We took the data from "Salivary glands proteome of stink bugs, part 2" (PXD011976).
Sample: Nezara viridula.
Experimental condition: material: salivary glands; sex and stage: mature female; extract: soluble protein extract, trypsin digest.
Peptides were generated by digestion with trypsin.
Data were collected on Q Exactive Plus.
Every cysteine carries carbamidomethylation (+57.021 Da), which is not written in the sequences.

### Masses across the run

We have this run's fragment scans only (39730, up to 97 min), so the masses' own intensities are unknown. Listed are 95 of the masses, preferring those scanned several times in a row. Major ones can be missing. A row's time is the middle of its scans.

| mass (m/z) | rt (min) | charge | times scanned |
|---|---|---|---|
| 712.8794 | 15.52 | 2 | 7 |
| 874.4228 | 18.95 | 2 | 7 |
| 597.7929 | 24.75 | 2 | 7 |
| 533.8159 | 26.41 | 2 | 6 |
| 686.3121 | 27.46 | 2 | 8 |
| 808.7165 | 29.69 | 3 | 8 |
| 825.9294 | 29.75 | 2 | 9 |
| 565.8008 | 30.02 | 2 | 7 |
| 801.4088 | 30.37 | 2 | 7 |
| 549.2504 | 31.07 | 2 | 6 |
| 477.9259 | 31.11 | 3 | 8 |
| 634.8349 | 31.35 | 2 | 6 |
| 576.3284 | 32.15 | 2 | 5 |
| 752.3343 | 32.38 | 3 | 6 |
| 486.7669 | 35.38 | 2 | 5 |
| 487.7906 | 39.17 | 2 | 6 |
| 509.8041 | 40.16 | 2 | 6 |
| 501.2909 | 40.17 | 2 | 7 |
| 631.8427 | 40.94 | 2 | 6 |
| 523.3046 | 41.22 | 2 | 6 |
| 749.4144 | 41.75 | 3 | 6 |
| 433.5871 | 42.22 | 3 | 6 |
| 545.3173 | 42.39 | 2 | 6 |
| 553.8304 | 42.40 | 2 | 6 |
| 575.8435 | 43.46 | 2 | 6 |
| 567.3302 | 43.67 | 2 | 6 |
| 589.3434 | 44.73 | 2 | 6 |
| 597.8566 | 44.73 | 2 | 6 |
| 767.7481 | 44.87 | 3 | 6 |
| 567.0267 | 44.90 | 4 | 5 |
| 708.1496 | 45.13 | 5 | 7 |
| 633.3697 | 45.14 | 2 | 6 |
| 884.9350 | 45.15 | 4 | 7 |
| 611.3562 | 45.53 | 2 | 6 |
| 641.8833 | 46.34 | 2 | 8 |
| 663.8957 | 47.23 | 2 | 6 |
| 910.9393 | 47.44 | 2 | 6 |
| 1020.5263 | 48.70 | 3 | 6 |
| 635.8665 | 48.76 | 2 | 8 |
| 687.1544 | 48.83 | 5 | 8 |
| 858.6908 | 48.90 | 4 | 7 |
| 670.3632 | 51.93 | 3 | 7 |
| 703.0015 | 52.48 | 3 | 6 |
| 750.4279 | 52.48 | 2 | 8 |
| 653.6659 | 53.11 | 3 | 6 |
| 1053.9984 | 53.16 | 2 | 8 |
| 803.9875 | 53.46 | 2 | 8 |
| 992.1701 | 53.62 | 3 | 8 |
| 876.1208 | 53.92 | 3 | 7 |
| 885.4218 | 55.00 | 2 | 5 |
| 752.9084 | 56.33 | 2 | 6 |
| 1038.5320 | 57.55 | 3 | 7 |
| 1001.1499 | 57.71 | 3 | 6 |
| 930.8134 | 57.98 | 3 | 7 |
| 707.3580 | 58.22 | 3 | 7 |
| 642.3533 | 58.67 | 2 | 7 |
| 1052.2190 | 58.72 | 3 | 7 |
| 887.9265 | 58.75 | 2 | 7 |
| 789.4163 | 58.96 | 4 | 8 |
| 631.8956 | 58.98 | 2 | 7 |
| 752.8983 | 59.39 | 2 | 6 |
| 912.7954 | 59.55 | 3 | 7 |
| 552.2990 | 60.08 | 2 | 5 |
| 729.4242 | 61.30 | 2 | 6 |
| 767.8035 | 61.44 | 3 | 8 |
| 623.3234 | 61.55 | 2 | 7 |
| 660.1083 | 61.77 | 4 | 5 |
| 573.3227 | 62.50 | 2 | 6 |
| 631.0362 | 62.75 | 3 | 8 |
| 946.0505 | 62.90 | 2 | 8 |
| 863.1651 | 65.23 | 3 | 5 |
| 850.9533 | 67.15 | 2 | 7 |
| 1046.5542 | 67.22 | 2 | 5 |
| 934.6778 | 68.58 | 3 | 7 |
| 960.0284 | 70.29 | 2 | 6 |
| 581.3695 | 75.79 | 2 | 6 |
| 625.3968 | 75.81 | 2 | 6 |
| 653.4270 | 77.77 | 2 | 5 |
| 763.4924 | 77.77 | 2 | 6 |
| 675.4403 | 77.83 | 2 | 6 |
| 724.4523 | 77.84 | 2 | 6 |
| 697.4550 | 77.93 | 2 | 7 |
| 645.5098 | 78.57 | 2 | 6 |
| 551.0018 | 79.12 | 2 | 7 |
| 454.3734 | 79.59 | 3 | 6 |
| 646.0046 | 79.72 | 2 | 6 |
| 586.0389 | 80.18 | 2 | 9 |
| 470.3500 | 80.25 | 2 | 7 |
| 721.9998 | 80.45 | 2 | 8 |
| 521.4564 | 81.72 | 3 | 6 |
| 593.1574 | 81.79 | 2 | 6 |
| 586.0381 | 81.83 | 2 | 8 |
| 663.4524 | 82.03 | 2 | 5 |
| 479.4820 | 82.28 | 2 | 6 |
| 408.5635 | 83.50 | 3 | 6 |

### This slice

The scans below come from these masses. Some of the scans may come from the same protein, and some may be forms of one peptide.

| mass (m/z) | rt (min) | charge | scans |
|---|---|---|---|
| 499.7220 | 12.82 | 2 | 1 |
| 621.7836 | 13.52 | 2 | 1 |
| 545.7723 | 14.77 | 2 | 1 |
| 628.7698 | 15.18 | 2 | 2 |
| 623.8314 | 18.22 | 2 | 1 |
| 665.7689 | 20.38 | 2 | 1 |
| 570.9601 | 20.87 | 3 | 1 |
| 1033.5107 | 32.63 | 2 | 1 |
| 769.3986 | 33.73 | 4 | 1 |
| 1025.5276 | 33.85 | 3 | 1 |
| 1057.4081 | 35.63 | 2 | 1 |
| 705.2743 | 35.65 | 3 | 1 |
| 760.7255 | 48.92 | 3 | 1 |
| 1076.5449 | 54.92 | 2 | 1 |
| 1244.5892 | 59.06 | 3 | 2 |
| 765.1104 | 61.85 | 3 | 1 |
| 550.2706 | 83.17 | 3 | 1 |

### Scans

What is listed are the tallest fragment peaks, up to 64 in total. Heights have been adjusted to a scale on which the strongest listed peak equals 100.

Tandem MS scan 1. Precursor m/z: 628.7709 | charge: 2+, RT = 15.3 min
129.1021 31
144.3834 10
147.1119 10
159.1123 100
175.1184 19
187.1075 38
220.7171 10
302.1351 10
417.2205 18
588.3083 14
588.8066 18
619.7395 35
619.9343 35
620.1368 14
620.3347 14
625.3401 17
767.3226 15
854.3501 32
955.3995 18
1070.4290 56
Best match: SVDTSNGCNFR (confidence 99%)
Assigned peaks:
159.1123: a2
1070.4290: y9
187.1075: b2
854.3501: y7
175.1184: y1
955.3995: y8
767.3226: y6
302.1351: b3

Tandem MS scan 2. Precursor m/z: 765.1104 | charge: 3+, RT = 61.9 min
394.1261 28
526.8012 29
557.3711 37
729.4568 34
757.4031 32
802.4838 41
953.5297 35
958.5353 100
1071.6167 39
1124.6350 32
Best match: KVSDLDVPVVAVLNDTAGVLIR (confidence 90%)
Assigned peaks:
958.5353: y9
1071.6167: y10
557.3711: y5
953.5297: b9
729.4568: y7
757.4031: b7
526.8012: b10^2+

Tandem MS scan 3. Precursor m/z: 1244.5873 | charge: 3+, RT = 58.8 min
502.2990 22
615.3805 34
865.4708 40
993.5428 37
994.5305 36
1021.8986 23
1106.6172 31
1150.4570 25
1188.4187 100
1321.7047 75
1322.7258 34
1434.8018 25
Best match: STN(deam)GGGATSSSSSTTGSTSQPDPIMLSQLQSYLQNIK (confidence 55%)
Assigned peaks:
1321.7047: y11
865.4708: y7
993.5428: y8
994.5305: y17^2+
615.3805: y5
1106.6172: y9
1434.8018: y12
502.2990: y4

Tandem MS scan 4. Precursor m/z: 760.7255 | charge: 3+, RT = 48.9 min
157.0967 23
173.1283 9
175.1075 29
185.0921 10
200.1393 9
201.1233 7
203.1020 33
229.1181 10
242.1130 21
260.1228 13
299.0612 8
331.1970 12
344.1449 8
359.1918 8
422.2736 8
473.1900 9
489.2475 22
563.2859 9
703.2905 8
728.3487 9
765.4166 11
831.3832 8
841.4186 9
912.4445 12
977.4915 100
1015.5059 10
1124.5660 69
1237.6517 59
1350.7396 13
Best match: TTGVVEDDLIIFPDDVEFKK (confidence 90%)
Assigned peaks:
977.4915: y8
1124.5660: y9
1237.6517: y10
203.1020: b2
175.1075: a2
157.0967: int. GV
489.2475: y8^2+
242.1130: b3-H2O
260.1228: b3
1350.7396: y11
331.1970: a4
912.4445: b9-H2O
765.4166: y6
229.1181: int. VE
185.0921: b2-H2O
473.1900: int. EDDL
359.1918: b4
344.1449: int. VED
422.2736: y3
703.2905: int. PDDVEF
201.1233: int. VE-CO

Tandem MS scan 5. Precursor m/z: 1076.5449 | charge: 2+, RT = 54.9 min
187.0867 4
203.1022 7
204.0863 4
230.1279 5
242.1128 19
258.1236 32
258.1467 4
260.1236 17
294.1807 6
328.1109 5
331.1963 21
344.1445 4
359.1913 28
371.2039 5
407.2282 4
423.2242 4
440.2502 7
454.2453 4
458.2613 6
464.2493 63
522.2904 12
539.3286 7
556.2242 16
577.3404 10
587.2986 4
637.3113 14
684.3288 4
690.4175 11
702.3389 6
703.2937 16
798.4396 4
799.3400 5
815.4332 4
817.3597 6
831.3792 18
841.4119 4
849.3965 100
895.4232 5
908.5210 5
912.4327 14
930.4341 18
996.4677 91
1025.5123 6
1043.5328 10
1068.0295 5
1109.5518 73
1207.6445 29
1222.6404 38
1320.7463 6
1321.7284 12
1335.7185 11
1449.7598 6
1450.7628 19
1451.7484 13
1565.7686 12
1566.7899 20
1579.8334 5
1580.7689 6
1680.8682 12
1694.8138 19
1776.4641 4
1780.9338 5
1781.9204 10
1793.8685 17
Relative to scan 4, the neutral mass is about 128.08 Da lighter. Recurring here: scan 4's b2, b3 and b4. Moved by the same mass: scan 4's y8 to 849.3965 (y7 here), y9 to 996.4677 (y8 here), y10 to 1109.5518 (y9 here), y11 to 1222.6404 (y10 here).
Best match: TTGVVEDDLIIFPDDVEFK (confidence 90%)
Assigned peaks:
849.3965: y7
996.4677: y8
1109.5518: y9
1222.6404: y10
359.1913: b4
331.1963: a4
1450.7628: y12
242.1128: b3-H2O
1694.8138: y14
930.4341: b9
831.3792: y7-H2O
260.1236: b3
1793.8685: y15
556.2242: int. PDDVE
703.2937: int. PDDVEF
912.4327: b9-H2O
637.3113: y5
1565.7686: y13
522.2904: y4
1335.7185: y11
1043.5328: b10
203.1022: b2
440.2502: b5-H2O
294.1807: y2
1025.5123: b10-H2O
702.3389: b7
458.2613: b5
817.3597: b8
799.3400: b8-H2O
1068.0295: p-NH3^2+
328.1109: int. PDD
684.3288: b7-H2O
258.1467: int. TGV
423.2242: y3
344.1445: int. VED
587.2986: b6

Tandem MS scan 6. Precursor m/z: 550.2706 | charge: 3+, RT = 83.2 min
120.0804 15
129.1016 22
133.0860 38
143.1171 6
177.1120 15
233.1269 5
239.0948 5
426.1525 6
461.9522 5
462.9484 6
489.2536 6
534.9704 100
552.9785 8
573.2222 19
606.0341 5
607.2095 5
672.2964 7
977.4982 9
Best match: no confident match

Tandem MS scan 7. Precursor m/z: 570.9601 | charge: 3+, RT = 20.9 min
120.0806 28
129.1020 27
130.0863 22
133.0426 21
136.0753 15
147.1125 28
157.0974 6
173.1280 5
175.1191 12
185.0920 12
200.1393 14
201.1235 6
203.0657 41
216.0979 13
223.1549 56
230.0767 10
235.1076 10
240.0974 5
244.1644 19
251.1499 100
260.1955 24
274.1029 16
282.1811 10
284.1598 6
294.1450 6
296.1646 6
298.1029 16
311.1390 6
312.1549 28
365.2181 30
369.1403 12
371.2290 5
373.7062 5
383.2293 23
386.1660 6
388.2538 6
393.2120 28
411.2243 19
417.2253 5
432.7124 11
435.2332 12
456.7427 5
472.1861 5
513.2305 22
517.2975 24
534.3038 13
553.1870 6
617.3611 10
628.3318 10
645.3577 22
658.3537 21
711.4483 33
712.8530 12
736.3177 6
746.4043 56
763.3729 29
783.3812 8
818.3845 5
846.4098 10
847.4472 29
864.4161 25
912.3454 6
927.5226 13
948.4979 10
Best match: HLPSVGGDTTTQEQLK (confidence 99%)
Assigned peaks:
251.1499: b2
746.4043: y6
223.1549: a2
847.4472: y7
763.3729: b8
147.1125: y1
129.1020: y1-H2O
864.4161: b9
517.2975: y4
260.1955: y2
645.3577: y5
513.2305: int. PSVGGD
130.0863: y1-NH3
274.1029: int. GDT
534.3038: b5
435.2332: b4
185.0920: int. PS
432.7124: b9^2+
846.4098: b9-H2O
628.3318: y5-NH3
948.4979: y8
230.0767: int. GGD
296.1646: b6^2+
157.0974: int. VG
386.1660: int. QEQ
284.1598: int. PSV
388.2538: y3
371.2290: y3-NH3
373.7062: y6^2+
417.2253: b4-H2O

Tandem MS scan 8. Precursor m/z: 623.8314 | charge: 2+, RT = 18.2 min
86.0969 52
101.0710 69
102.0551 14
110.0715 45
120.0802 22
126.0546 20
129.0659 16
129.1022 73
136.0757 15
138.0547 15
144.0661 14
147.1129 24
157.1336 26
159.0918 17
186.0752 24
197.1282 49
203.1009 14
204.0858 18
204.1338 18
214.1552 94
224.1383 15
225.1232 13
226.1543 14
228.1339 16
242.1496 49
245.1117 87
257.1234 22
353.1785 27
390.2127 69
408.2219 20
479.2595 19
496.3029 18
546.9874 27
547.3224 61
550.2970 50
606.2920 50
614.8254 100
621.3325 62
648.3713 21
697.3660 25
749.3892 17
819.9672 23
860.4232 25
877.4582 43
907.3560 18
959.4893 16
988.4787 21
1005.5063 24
Best match: QIQQQAAANFK (confidence 99%)
Assigned peaks:
614.8254: p-H2O^2+
214.1552: a2
129.1022: y1-H2O
101.0710: a1
390.2127: y3-H2O
621.3325: y6
86.0969: imm(L/I)
550.2970: y5
242.1496: b2
877.4582: y8
353.1785: b3-NH3
697.3660: b6
860.4232: y8-NH3
1005.5063: y9
147.1129: y1
257.1234: int. QQ
120.0802: imm(F)
988.4787: y9-NH3
408.2219: y3
479.2595: y4
749.3892: y7
224.1383: b2-H2O
225.1232: b2-NH3

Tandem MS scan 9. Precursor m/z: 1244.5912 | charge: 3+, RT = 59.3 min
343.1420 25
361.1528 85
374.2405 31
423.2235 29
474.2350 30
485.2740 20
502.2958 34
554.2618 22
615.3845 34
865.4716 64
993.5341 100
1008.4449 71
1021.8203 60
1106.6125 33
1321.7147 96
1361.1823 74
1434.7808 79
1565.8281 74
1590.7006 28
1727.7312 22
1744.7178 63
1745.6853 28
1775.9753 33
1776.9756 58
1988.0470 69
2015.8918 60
Best match: STN(deam)GGGATSSSSSTTGSTSQPDPIMLSQLQSYLQNIK (confidence 85%)
Assigned peaks:
993.5341: y8
1321.7147: y11
1434.7808: y12
1565.8281: y13
1988.0470: y17
865.4716: y7
1744.7178: b20
1776.9756: y15 isotope
502.2958: y4
615.3845: y5
1775.9753: y15
1106.6125: y9
374.2405: y3
423.2235: int. PDPI
554.2618: int. PDPIM
485.2740: y4-NH3

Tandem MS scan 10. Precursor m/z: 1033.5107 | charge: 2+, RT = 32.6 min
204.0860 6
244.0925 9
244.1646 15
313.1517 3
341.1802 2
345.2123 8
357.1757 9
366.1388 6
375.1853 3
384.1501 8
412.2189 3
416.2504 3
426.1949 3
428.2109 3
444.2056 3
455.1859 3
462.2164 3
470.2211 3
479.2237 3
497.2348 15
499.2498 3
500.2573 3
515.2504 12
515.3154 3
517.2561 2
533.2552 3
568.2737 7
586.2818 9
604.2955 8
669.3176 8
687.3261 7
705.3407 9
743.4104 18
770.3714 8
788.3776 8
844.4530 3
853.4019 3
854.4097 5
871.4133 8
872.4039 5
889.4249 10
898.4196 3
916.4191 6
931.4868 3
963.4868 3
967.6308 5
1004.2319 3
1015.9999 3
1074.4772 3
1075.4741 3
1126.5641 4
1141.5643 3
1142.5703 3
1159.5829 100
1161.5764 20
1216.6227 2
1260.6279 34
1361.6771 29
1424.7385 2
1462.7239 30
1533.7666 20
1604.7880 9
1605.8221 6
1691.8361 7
Best match: SSSLSAATTTPMSTPMVATPK (confidence 99%)
Assigned peaks:
1159.5829: y11
1260.6279: y12
1462.7239: y14
1361.6771: y13
1533.7666: y15
743.4104: y7
244.1646: y2
515.2504: b6-H2O
889.4249: b10-H2O
357.1757: b4-H2O
244.0925: b3-H2O
586.2818: b7-H2O
705.3407: b8
1604.7880: y16
604.2955: b7
345.2123: y3
788.3776: b9-H2O
1691.8361: y17
687.3261: b8-H2O
462.2164: b5
1142.5703: y11-NH3
844.4530: y8
375.1853: b4
533.2552: b6
931.4868: y9
515.3154: y5
444.2056: b5-H2O
416.2504: y4
1141.5643: y11-H2O

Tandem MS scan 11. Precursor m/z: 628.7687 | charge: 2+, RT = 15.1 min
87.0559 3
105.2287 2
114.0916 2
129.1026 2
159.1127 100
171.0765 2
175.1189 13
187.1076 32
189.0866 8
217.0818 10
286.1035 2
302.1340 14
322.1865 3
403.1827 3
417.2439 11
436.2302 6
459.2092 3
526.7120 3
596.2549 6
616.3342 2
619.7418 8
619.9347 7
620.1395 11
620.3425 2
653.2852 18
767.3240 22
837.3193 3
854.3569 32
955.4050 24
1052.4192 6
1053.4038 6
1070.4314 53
The same precursor as scan 1 and at about the same time. Recurring here: scan 1's b2, b3, y1, y6, y7, y8 and y9.
Best match: SVDTSNGCNFR (confidence 99%)
Assigned peaks:
159.1127: a2
1070.4314: y9
187.1076: b2
854.3569: y7
955.4050: y8
767.3240: y6
653.2852: y5
302.1340: b3
175.1189: y1
217.0818: int. DT
189.0866: int. TS
436.2302: y3
1052.4192: y9-H2O
1053.4038: y9-NH3
596.2549: y4
526.7120: y9-H2O^2+
322.1865: y2
403.1827: b4
87.0559: imm(N)
171.0765: int. TS-H2O

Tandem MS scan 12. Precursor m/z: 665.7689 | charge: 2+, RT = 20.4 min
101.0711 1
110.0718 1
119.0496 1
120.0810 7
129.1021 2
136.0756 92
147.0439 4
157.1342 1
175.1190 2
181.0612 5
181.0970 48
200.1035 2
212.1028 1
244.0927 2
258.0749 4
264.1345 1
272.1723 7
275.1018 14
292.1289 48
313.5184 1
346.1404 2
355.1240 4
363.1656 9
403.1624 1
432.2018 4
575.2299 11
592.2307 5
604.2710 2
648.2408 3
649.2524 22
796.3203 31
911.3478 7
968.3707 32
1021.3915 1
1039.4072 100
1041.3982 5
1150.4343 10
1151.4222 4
Best match: YQAGDFGCCPR (confidence 99%)
Assigned peaks:
1039.4072: y9
136.0756: imm(Y)
292.1289: b2
968.3707: y8
796.3203: y6
649.2524: y5
275.1018: b2-NH3
575.2299: y10-H2O^2+
1150.4343: y10-NH3
363.1656: b3
911.3478: y7
120.0810: imm(F)
272.1723: y2
592.2307: y4
432.2018: y3
175.1190: y1
346.1404: b3-NH3
244.0927: int. AGD
200.1035: int. QA
403.1624: b4-NH3
101.0711: imm(Q)
1021.3915: y9-H2O
264.1345: a2

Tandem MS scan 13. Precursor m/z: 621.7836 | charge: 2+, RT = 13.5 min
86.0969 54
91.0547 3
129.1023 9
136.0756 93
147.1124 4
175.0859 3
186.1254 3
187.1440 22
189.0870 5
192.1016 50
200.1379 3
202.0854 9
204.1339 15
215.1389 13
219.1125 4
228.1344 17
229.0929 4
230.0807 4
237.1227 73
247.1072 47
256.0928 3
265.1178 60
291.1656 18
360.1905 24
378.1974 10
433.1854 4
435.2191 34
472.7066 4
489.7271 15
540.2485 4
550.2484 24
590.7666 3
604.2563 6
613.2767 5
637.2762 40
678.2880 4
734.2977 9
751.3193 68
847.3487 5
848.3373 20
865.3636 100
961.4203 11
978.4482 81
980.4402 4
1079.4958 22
Best match: YTLNNSDGSSGK (confidence 99%)
Assigned peaks:
865.3636: b8
136.0756: imm(Y)
978.4482: y10
237.1227: a2
751.3193: y8
265.1178: b2
86.0969: imm(L/I)
247.1072: b2-H2O
637.2762: y7
435.2191: y5
550.2484: y6
360.1905: b3-H2O
187.1440: int. TL-CO
1079.4958: y11
848.3373: b8-NH3
291.1656: y3
228.1344: int. LN
489.7271: y10^2+
204.1339: y2
215.1389: int. TL
961.4203: y10-NH3
378.1974: b3
129.1023: y1-H2O
734.2977: y8-NH3
847.3487: b8-H2O
147.1124: y1
540.2485: y11^2+
229.0929: int. NN
433.1854: y9^2+
200.1379: int. LN-CO
186.1254: y2-H2O

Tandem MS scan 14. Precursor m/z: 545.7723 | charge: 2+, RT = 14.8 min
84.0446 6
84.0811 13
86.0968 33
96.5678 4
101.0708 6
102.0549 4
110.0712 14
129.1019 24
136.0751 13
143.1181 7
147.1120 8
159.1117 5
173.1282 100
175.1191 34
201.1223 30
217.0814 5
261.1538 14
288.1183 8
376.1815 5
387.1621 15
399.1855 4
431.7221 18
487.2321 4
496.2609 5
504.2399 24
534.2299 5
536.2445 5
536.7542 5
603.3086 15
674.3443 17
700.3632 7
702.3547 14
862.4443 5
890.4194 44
Best match: SISEAVGADNK (confidence 99%)
Assigned peaks:
173.1282: a2
890.4194: y9
86.0968: imm(L/I)
201.1223: b2
504.2399: y5
129.1019: y1-H2O
674.3443: y7
603.3086: y6
261.1538: y2
84.0811: imm(K-NH3)
147.1120: y1
288.1183: int. SEA
84.0446: imm(E-H2O)
217.0814: int. SE
376.1815: y3
399.1855: b4-H2O
102.0549: imm(E)

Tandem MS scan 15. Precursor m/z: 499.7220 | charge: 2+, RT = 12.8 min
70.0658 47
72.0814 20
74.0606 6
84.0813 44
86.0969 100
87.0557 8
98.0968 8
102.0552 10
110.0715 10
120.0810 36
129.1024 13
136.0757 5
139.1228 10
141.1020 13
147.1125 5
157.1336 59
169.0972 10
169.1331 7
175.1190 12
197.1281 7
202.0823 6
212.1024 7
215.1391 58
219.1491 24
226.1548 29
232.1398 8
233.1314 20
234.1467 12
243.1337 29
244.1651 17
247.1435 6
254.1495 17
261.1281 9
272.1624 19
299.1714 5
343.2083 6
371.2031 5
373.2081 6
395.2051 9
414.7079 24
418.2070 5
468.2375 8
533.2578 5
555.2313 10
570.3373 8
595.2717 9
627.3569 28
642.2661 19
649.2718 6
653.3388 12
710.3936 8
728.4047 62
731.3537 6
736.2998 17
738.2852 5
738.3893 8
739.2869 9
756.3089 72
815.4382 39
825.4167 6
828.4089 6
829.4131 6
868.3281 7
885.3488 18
Best match: LENSCYGR (confidence 99%)
Assigned peaks:
86.0969: imm(L/I)
756.3089: y6
215.1391: a2
243.1337: b2
642.2661: y5
885.3488: y7
175.1190: y1
555.2313: y4
102.0552: imm(E)
739.2869: y6-NH3
395.2051: y3
232.1398: y2
87.0557: imm(N)
868.3281: y7-NH3
136.0757: imm(Y)

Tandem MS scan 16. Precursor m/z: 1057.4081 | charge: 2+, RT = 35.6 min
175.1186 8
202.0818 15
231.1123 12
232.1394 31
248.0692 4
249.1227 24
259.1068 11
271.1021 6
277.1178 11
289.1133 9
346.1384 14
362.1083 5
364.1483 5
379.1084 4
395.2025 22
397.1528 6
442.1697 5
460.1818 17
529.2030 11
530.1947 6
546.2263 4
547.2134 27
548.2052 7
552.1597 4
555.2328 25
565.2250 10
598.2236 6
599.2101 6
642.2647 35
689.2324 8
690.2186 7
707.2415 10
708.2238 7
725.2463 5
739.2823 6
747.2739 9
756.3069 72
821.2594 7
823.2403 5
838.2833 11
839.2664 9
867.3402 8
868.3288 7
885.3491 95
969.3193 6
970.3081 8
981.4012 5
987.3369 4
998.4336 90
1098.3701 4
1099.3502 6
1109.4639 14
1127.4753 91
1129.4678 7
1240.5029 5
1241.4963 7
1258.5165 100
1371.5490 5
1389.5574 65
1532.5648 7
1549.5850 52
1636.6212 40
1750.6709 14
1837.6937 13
Against scan 15, the neutral mass is about 1115.37 Da heavier. Shared peaks include scan 15's y1, y2, y3, y4, y5, y6 and y7.
Best match: EFSNSCMMELENSCYGR (confidence 99%)
Assigned peaks:
1258.5165: y10
885.3491: y7
1127.4753: y9
998.4336: y8
756.3069: y6
1389.5574: y11
1549.5850: y12
1636.6212: y13
642.2647: y5
232.1394: y2
547.2134: b5-H2O
555.2328: y4
249.1227: a2
395.2025: y3
460.1818: b4-H2O
202.0818: int. SN
1750.6709: y14
1109.4639: y9-H2O
346.1384: b3-H2O
1837.6937: y15
838.2833: b7-H2O
259.1068: b2-H2O
277.1178: b2
565.2250: b5
707.2415: b6-H2O
839.2664: b7-NH3
289.1133: int. SNS
867.3402: y7-H2O
175.1186: y1
970.3081: b8-NH3
868.3288: y7-NH3
1532.5648: y12-NH3
1241.4963: y10-NH3
708.2238: b6-NH3
271.1021: int. SNS-H2O
1099.3502: b9-NH3
739.2823: y6-NH3
969.3193: b8-H2O
364.1483: b3
1371.5490: y11-H2O
981.4012: y8-NH3
1240.5029: y10-H2O
248.0692: int. SC
1098.3701: b9-H2O
987.3369: b8
552.1597: int. CMME
379.1084: int. SCM

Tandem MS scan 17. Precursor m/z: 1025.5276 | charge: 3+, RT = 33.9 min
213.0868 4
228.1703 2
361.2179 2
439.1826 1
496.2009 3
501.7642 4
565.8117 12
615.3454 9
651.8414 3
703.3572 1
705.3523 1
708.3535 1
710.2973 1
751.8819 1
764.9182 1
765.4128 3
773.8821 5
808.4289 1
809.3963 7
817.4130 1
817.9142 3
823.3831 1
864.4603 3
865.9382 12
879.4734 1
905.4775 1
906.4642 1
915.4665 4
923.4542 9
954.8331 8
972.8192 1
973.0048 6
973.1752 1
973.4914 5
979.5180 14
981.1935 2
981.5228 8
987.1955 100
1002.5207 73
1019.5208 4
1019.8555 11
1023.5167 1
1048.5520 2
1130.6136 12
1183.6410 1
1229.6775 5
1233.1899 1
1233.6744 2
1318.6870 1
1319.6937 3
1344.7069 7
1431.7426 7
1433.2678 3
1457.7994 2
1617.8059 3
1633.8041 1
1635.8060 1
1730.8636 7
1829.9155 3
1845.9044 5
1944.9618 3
Best match: DPPEGDVIRPQNVEAIDVKPTVNTESVR (confidence 99%)
Assigned peaks:
1002.5207: y9
865.9382: b16^2+
565.8117: y10^2+
1130.6136: y10
1019.8555: p-NH3^3+
923.4542: b17^2+
615.3454: y11^2+
954.8331: y26^3+
809.3963: b15^2+
1730.8636: b16
1431.7426: y26^2+
1344.7069: y12
1845.9044: b17
1229.6775: y11
773.8821: b14^2+
1019.5208: p-H2O^3+
501.7642: y9^2+
213.0868: b2
1944.9618: b18
496.2009: b5
361.2179: y3
228.1703: int. VK
1457.7994: y13
1048.5520: y19^2+
823.3831: b8
764.9182: y14^2+
905.4775: y8
705.3523: y6
439.1826: b4
710.2973: b7
1318.6870: y24^2+

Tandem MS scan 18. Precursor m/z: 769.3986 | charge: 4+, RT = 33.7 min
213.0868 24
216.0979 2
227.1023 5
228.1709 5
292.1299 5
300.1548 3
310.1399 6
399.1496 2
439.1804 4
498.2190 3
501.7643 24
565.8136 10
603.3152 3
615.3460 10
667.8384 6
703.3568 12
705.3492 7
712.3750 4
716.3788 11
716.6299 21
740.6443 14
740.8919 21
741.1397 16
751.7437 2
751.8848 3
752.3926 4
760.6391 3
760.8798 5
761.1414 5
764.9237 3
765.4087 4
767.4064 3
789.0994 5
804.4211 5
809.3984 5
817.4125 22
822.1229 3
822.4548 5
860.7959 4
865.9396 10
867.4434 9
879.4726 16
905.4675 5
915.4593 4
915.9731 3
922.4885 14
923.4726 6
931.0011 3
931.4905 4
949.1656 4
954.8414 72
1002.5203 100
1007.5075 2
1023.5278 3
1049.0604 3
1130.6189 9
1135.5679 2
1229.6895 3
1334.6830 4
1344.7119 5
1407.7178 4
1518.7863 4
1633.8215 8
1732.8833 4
Same neutral mass as scan 17, at another charge and at about the same time. The peaks in common include that scan's y9^2+, y10, y10^2+, y11, y11^2+, y12, y14^2+ and y26^3+.
Best match: DPPEGDVIRPQNVEAIDVKPTVNTESVR (confidence 99%)
Assigned peaks:
1002.5203: y9
954.8414: y26^3+
213.0868: b2
501.7643: y9^2+
740.8919: y27^4+ isotope
716.6299: y26^4+ isotope
879.4726: y24^3+
741.1397: y27^4+ 2nd isotope
922.4885: y25^3+
740.6443: y27^4+
716.3788: y26^4+
565.8136: y10^2+
615.3460: y11^2+
865.9396: b16^2+
1130.6189: y10
705.3492: y6
310.1399: b3
804.4211: y7
228.1709: int. VK
1344.7119: y12
292.1299: b3-H2O
227.1023: int. PE
809.3984: b15^2+
905.4675: y8
822.4548: y22^3+ isotope
789.0994: y21^3+
439.1804: b4
300.1548: int. VEA
764.9237: y14^2+
1229.6895: y11
498.2190: int. PEGDV
822.1229: y22^3+
399.1496: int. PEGD
216.0979: int. NT

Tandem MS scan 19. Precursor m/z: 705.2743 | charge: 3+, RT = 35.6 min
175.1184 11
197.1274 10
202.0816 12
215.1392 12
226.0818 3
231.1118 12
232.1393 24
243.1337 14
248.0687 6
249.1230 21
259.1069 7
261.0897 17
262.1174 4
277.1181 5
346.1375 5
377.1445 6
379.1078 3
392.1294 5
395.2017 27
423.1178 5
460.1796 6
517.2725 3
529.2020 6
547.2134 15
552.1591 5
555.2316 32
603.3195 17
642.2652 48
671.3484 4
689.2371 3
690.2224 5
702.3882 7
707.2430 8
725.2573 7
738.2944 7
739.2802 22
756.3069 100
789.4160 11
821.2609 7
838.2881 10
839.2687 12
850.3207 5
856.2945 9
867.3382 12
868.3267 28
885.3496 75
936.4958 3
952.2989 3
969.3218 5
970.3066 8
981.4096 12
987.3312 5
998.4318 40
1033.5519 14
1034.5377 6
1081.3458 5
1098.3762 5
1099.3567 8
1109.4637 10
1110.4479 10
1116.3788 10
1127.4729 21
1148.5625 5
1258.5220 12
Same neutral mass as scan 16, at another charge and at about the same time. The peaks in common include that scan's y3, y4, y5, y6, y7, y8, y9 and y10.
Best match: EFSNSCMMELENSCYGR (confidence 99%)
Assigned peaks:
756.3069: y6
885.3496: y7
642.2652: y5
998.4318: y8
555.2316: y4
868.3267: y7-NH3
395.2017: y3
232.1393: y2
739.2802: y6-NH3
249.1230: a2
1127.4729: y9
261.0897: int. ME
547.2134: b5-H2O
243.1337: int. EL
981.4096: y8-NH3
867.3382: y7-H2O
202.0816: int. SN
839.2687: b7-NH3
1258.5220: y10
215.1392: int. EL-CO
175.1184: y1
1116.3788: b9
838.2881: b7-H2O
1110.4479: y9-NH3
1109.4637: y9-H2O
856.2945: b7
970.3066: b8-NH3
707.2430: b6-H2O
1099.3567: b9-NH3
259.1069: b2-H2O
725.2573: b6
738.2944: y6-H2O
460.1796: b4-H2O
248.0687: int. SC
969.3218: b8-H2O
423.1178: int. CMM
277.1181: b2
1098.3762: b9-H2O
987.3312: b8
346.1375: b3-H2O
552.1591: int. CMME
392.1294: int. MME
379.1078: int. SCM

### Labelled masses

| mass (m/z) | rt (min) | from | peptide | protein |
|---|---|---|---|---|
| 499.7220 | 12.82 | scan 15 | LENSCYGR | Neuropeptide (A0A9P0E5S8) |
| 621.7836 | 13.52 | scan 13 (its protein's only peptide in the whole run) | YTLNNSDGSSGK | V-type proton ATPase subunit S1/VOA1 transmembrane domain-containing protein (A0A9P0HR59) (rests on one peptide) |
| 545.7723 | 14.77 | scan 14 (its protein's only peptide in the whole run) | SISEAVGADNK | Dihydroorotate dehydrogenase (quinone), mitochondrial (A0A9P0MS15) (rests on one peptide) |
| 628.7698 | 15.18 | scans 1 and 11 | SVDTSNGCNFR | Neuropeptide (A0A9P0E5S8) |
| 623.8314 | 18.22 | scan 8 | QIQQQAAANFK | Casein kinase II subunit beta (A0A9P0MSS4) |
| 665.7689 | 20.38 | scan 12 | YQAGDFGCCPR | Casein kinase II subunit beta (A0A9P0MSS4) |
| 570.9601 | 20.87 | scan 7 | HLPSVGGDTTTQEQLK | Proteasomal ubiquitin receptor ADRM1 homolog (A0A9P0HPB1) |
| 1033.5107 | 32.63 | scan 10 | SSSLSAATTTPMSTPMVATPK | Proteasomal ubiquitin receptor ADRM1 homolog (A0A9P0HPB1) |
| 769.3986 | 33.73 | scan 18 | DPPEGDVIRPQNVEAIDVKPTVNTESVR | Ras-related protein Rab-11A (A0A9P0MYB4) |
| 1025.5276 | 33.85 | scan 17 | DPPEGDVIRPQNVEAIDVKPTVNTESVR | Ras-related protein Rab-11A (A0A9P0MYB4) |
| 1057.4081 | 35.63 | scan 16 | EFSNSCMMELENSCYGR | Neuropeptide (A0A9P0E5S8) |
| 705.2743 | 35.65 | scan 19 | EFSNSCMMELENSCYGR | Neuropeptide (A0A9P0E5S8) |
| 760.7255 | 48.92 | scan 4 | TTGVVEDDLIIFPDDVEFKK | Proteasomal ubiquitin receptor ADRM1 homolog (A0A9P0HPB1) |
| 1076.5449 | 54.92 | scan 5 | TTGVVEDDLIIFPDDVEFK | Proteasomal ubiquitin receptor ADRM1 homolog (A0A9P0HPB1) |
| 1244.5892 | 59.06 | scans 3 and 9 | STN(deam)GGGATSSSSSTTGSTSQPDPIMLSQLQSYLQNIK | Proteasomal ubiquitin receptor ADRM1 homolog (A0A9P0HPB1) |
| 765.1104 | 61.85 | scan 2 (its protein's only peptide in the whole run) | KVSDLDVPVVAVLNDTAGVLIR | Phosphotransferase (A0A9P0HUD4) (rests on one peptide) |
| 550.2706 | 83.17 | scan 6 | unknown | - |

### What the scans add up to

- Scans 1, 11, 15, 16 and 19: 3 peptides of Neuropeptide (NEZAVI_LOCUS2415, A0A9P0E5S8). These scans cover residues 19-29 and 51-67 of its 72 residues.
- Scans 4, 5, 7, 9 and 10: 5 peptides of Proteasomal ubiquitin receptor ADRM1 homolog (NEZAVI_LOCUS13500, A0A9P0HPB1). These scans cover residues 62-81, 183-203, 224-260 and 300-315 of its 403 residues. Scan 3 may belong here too.
- Scans 8 and 12: 2 peptides of Casein kinase II subunit beta (NEZAVI_LOCUS10871, A0A9P0MSS4). These scans cover residues 101-111 and 198-208 of its 221 residues.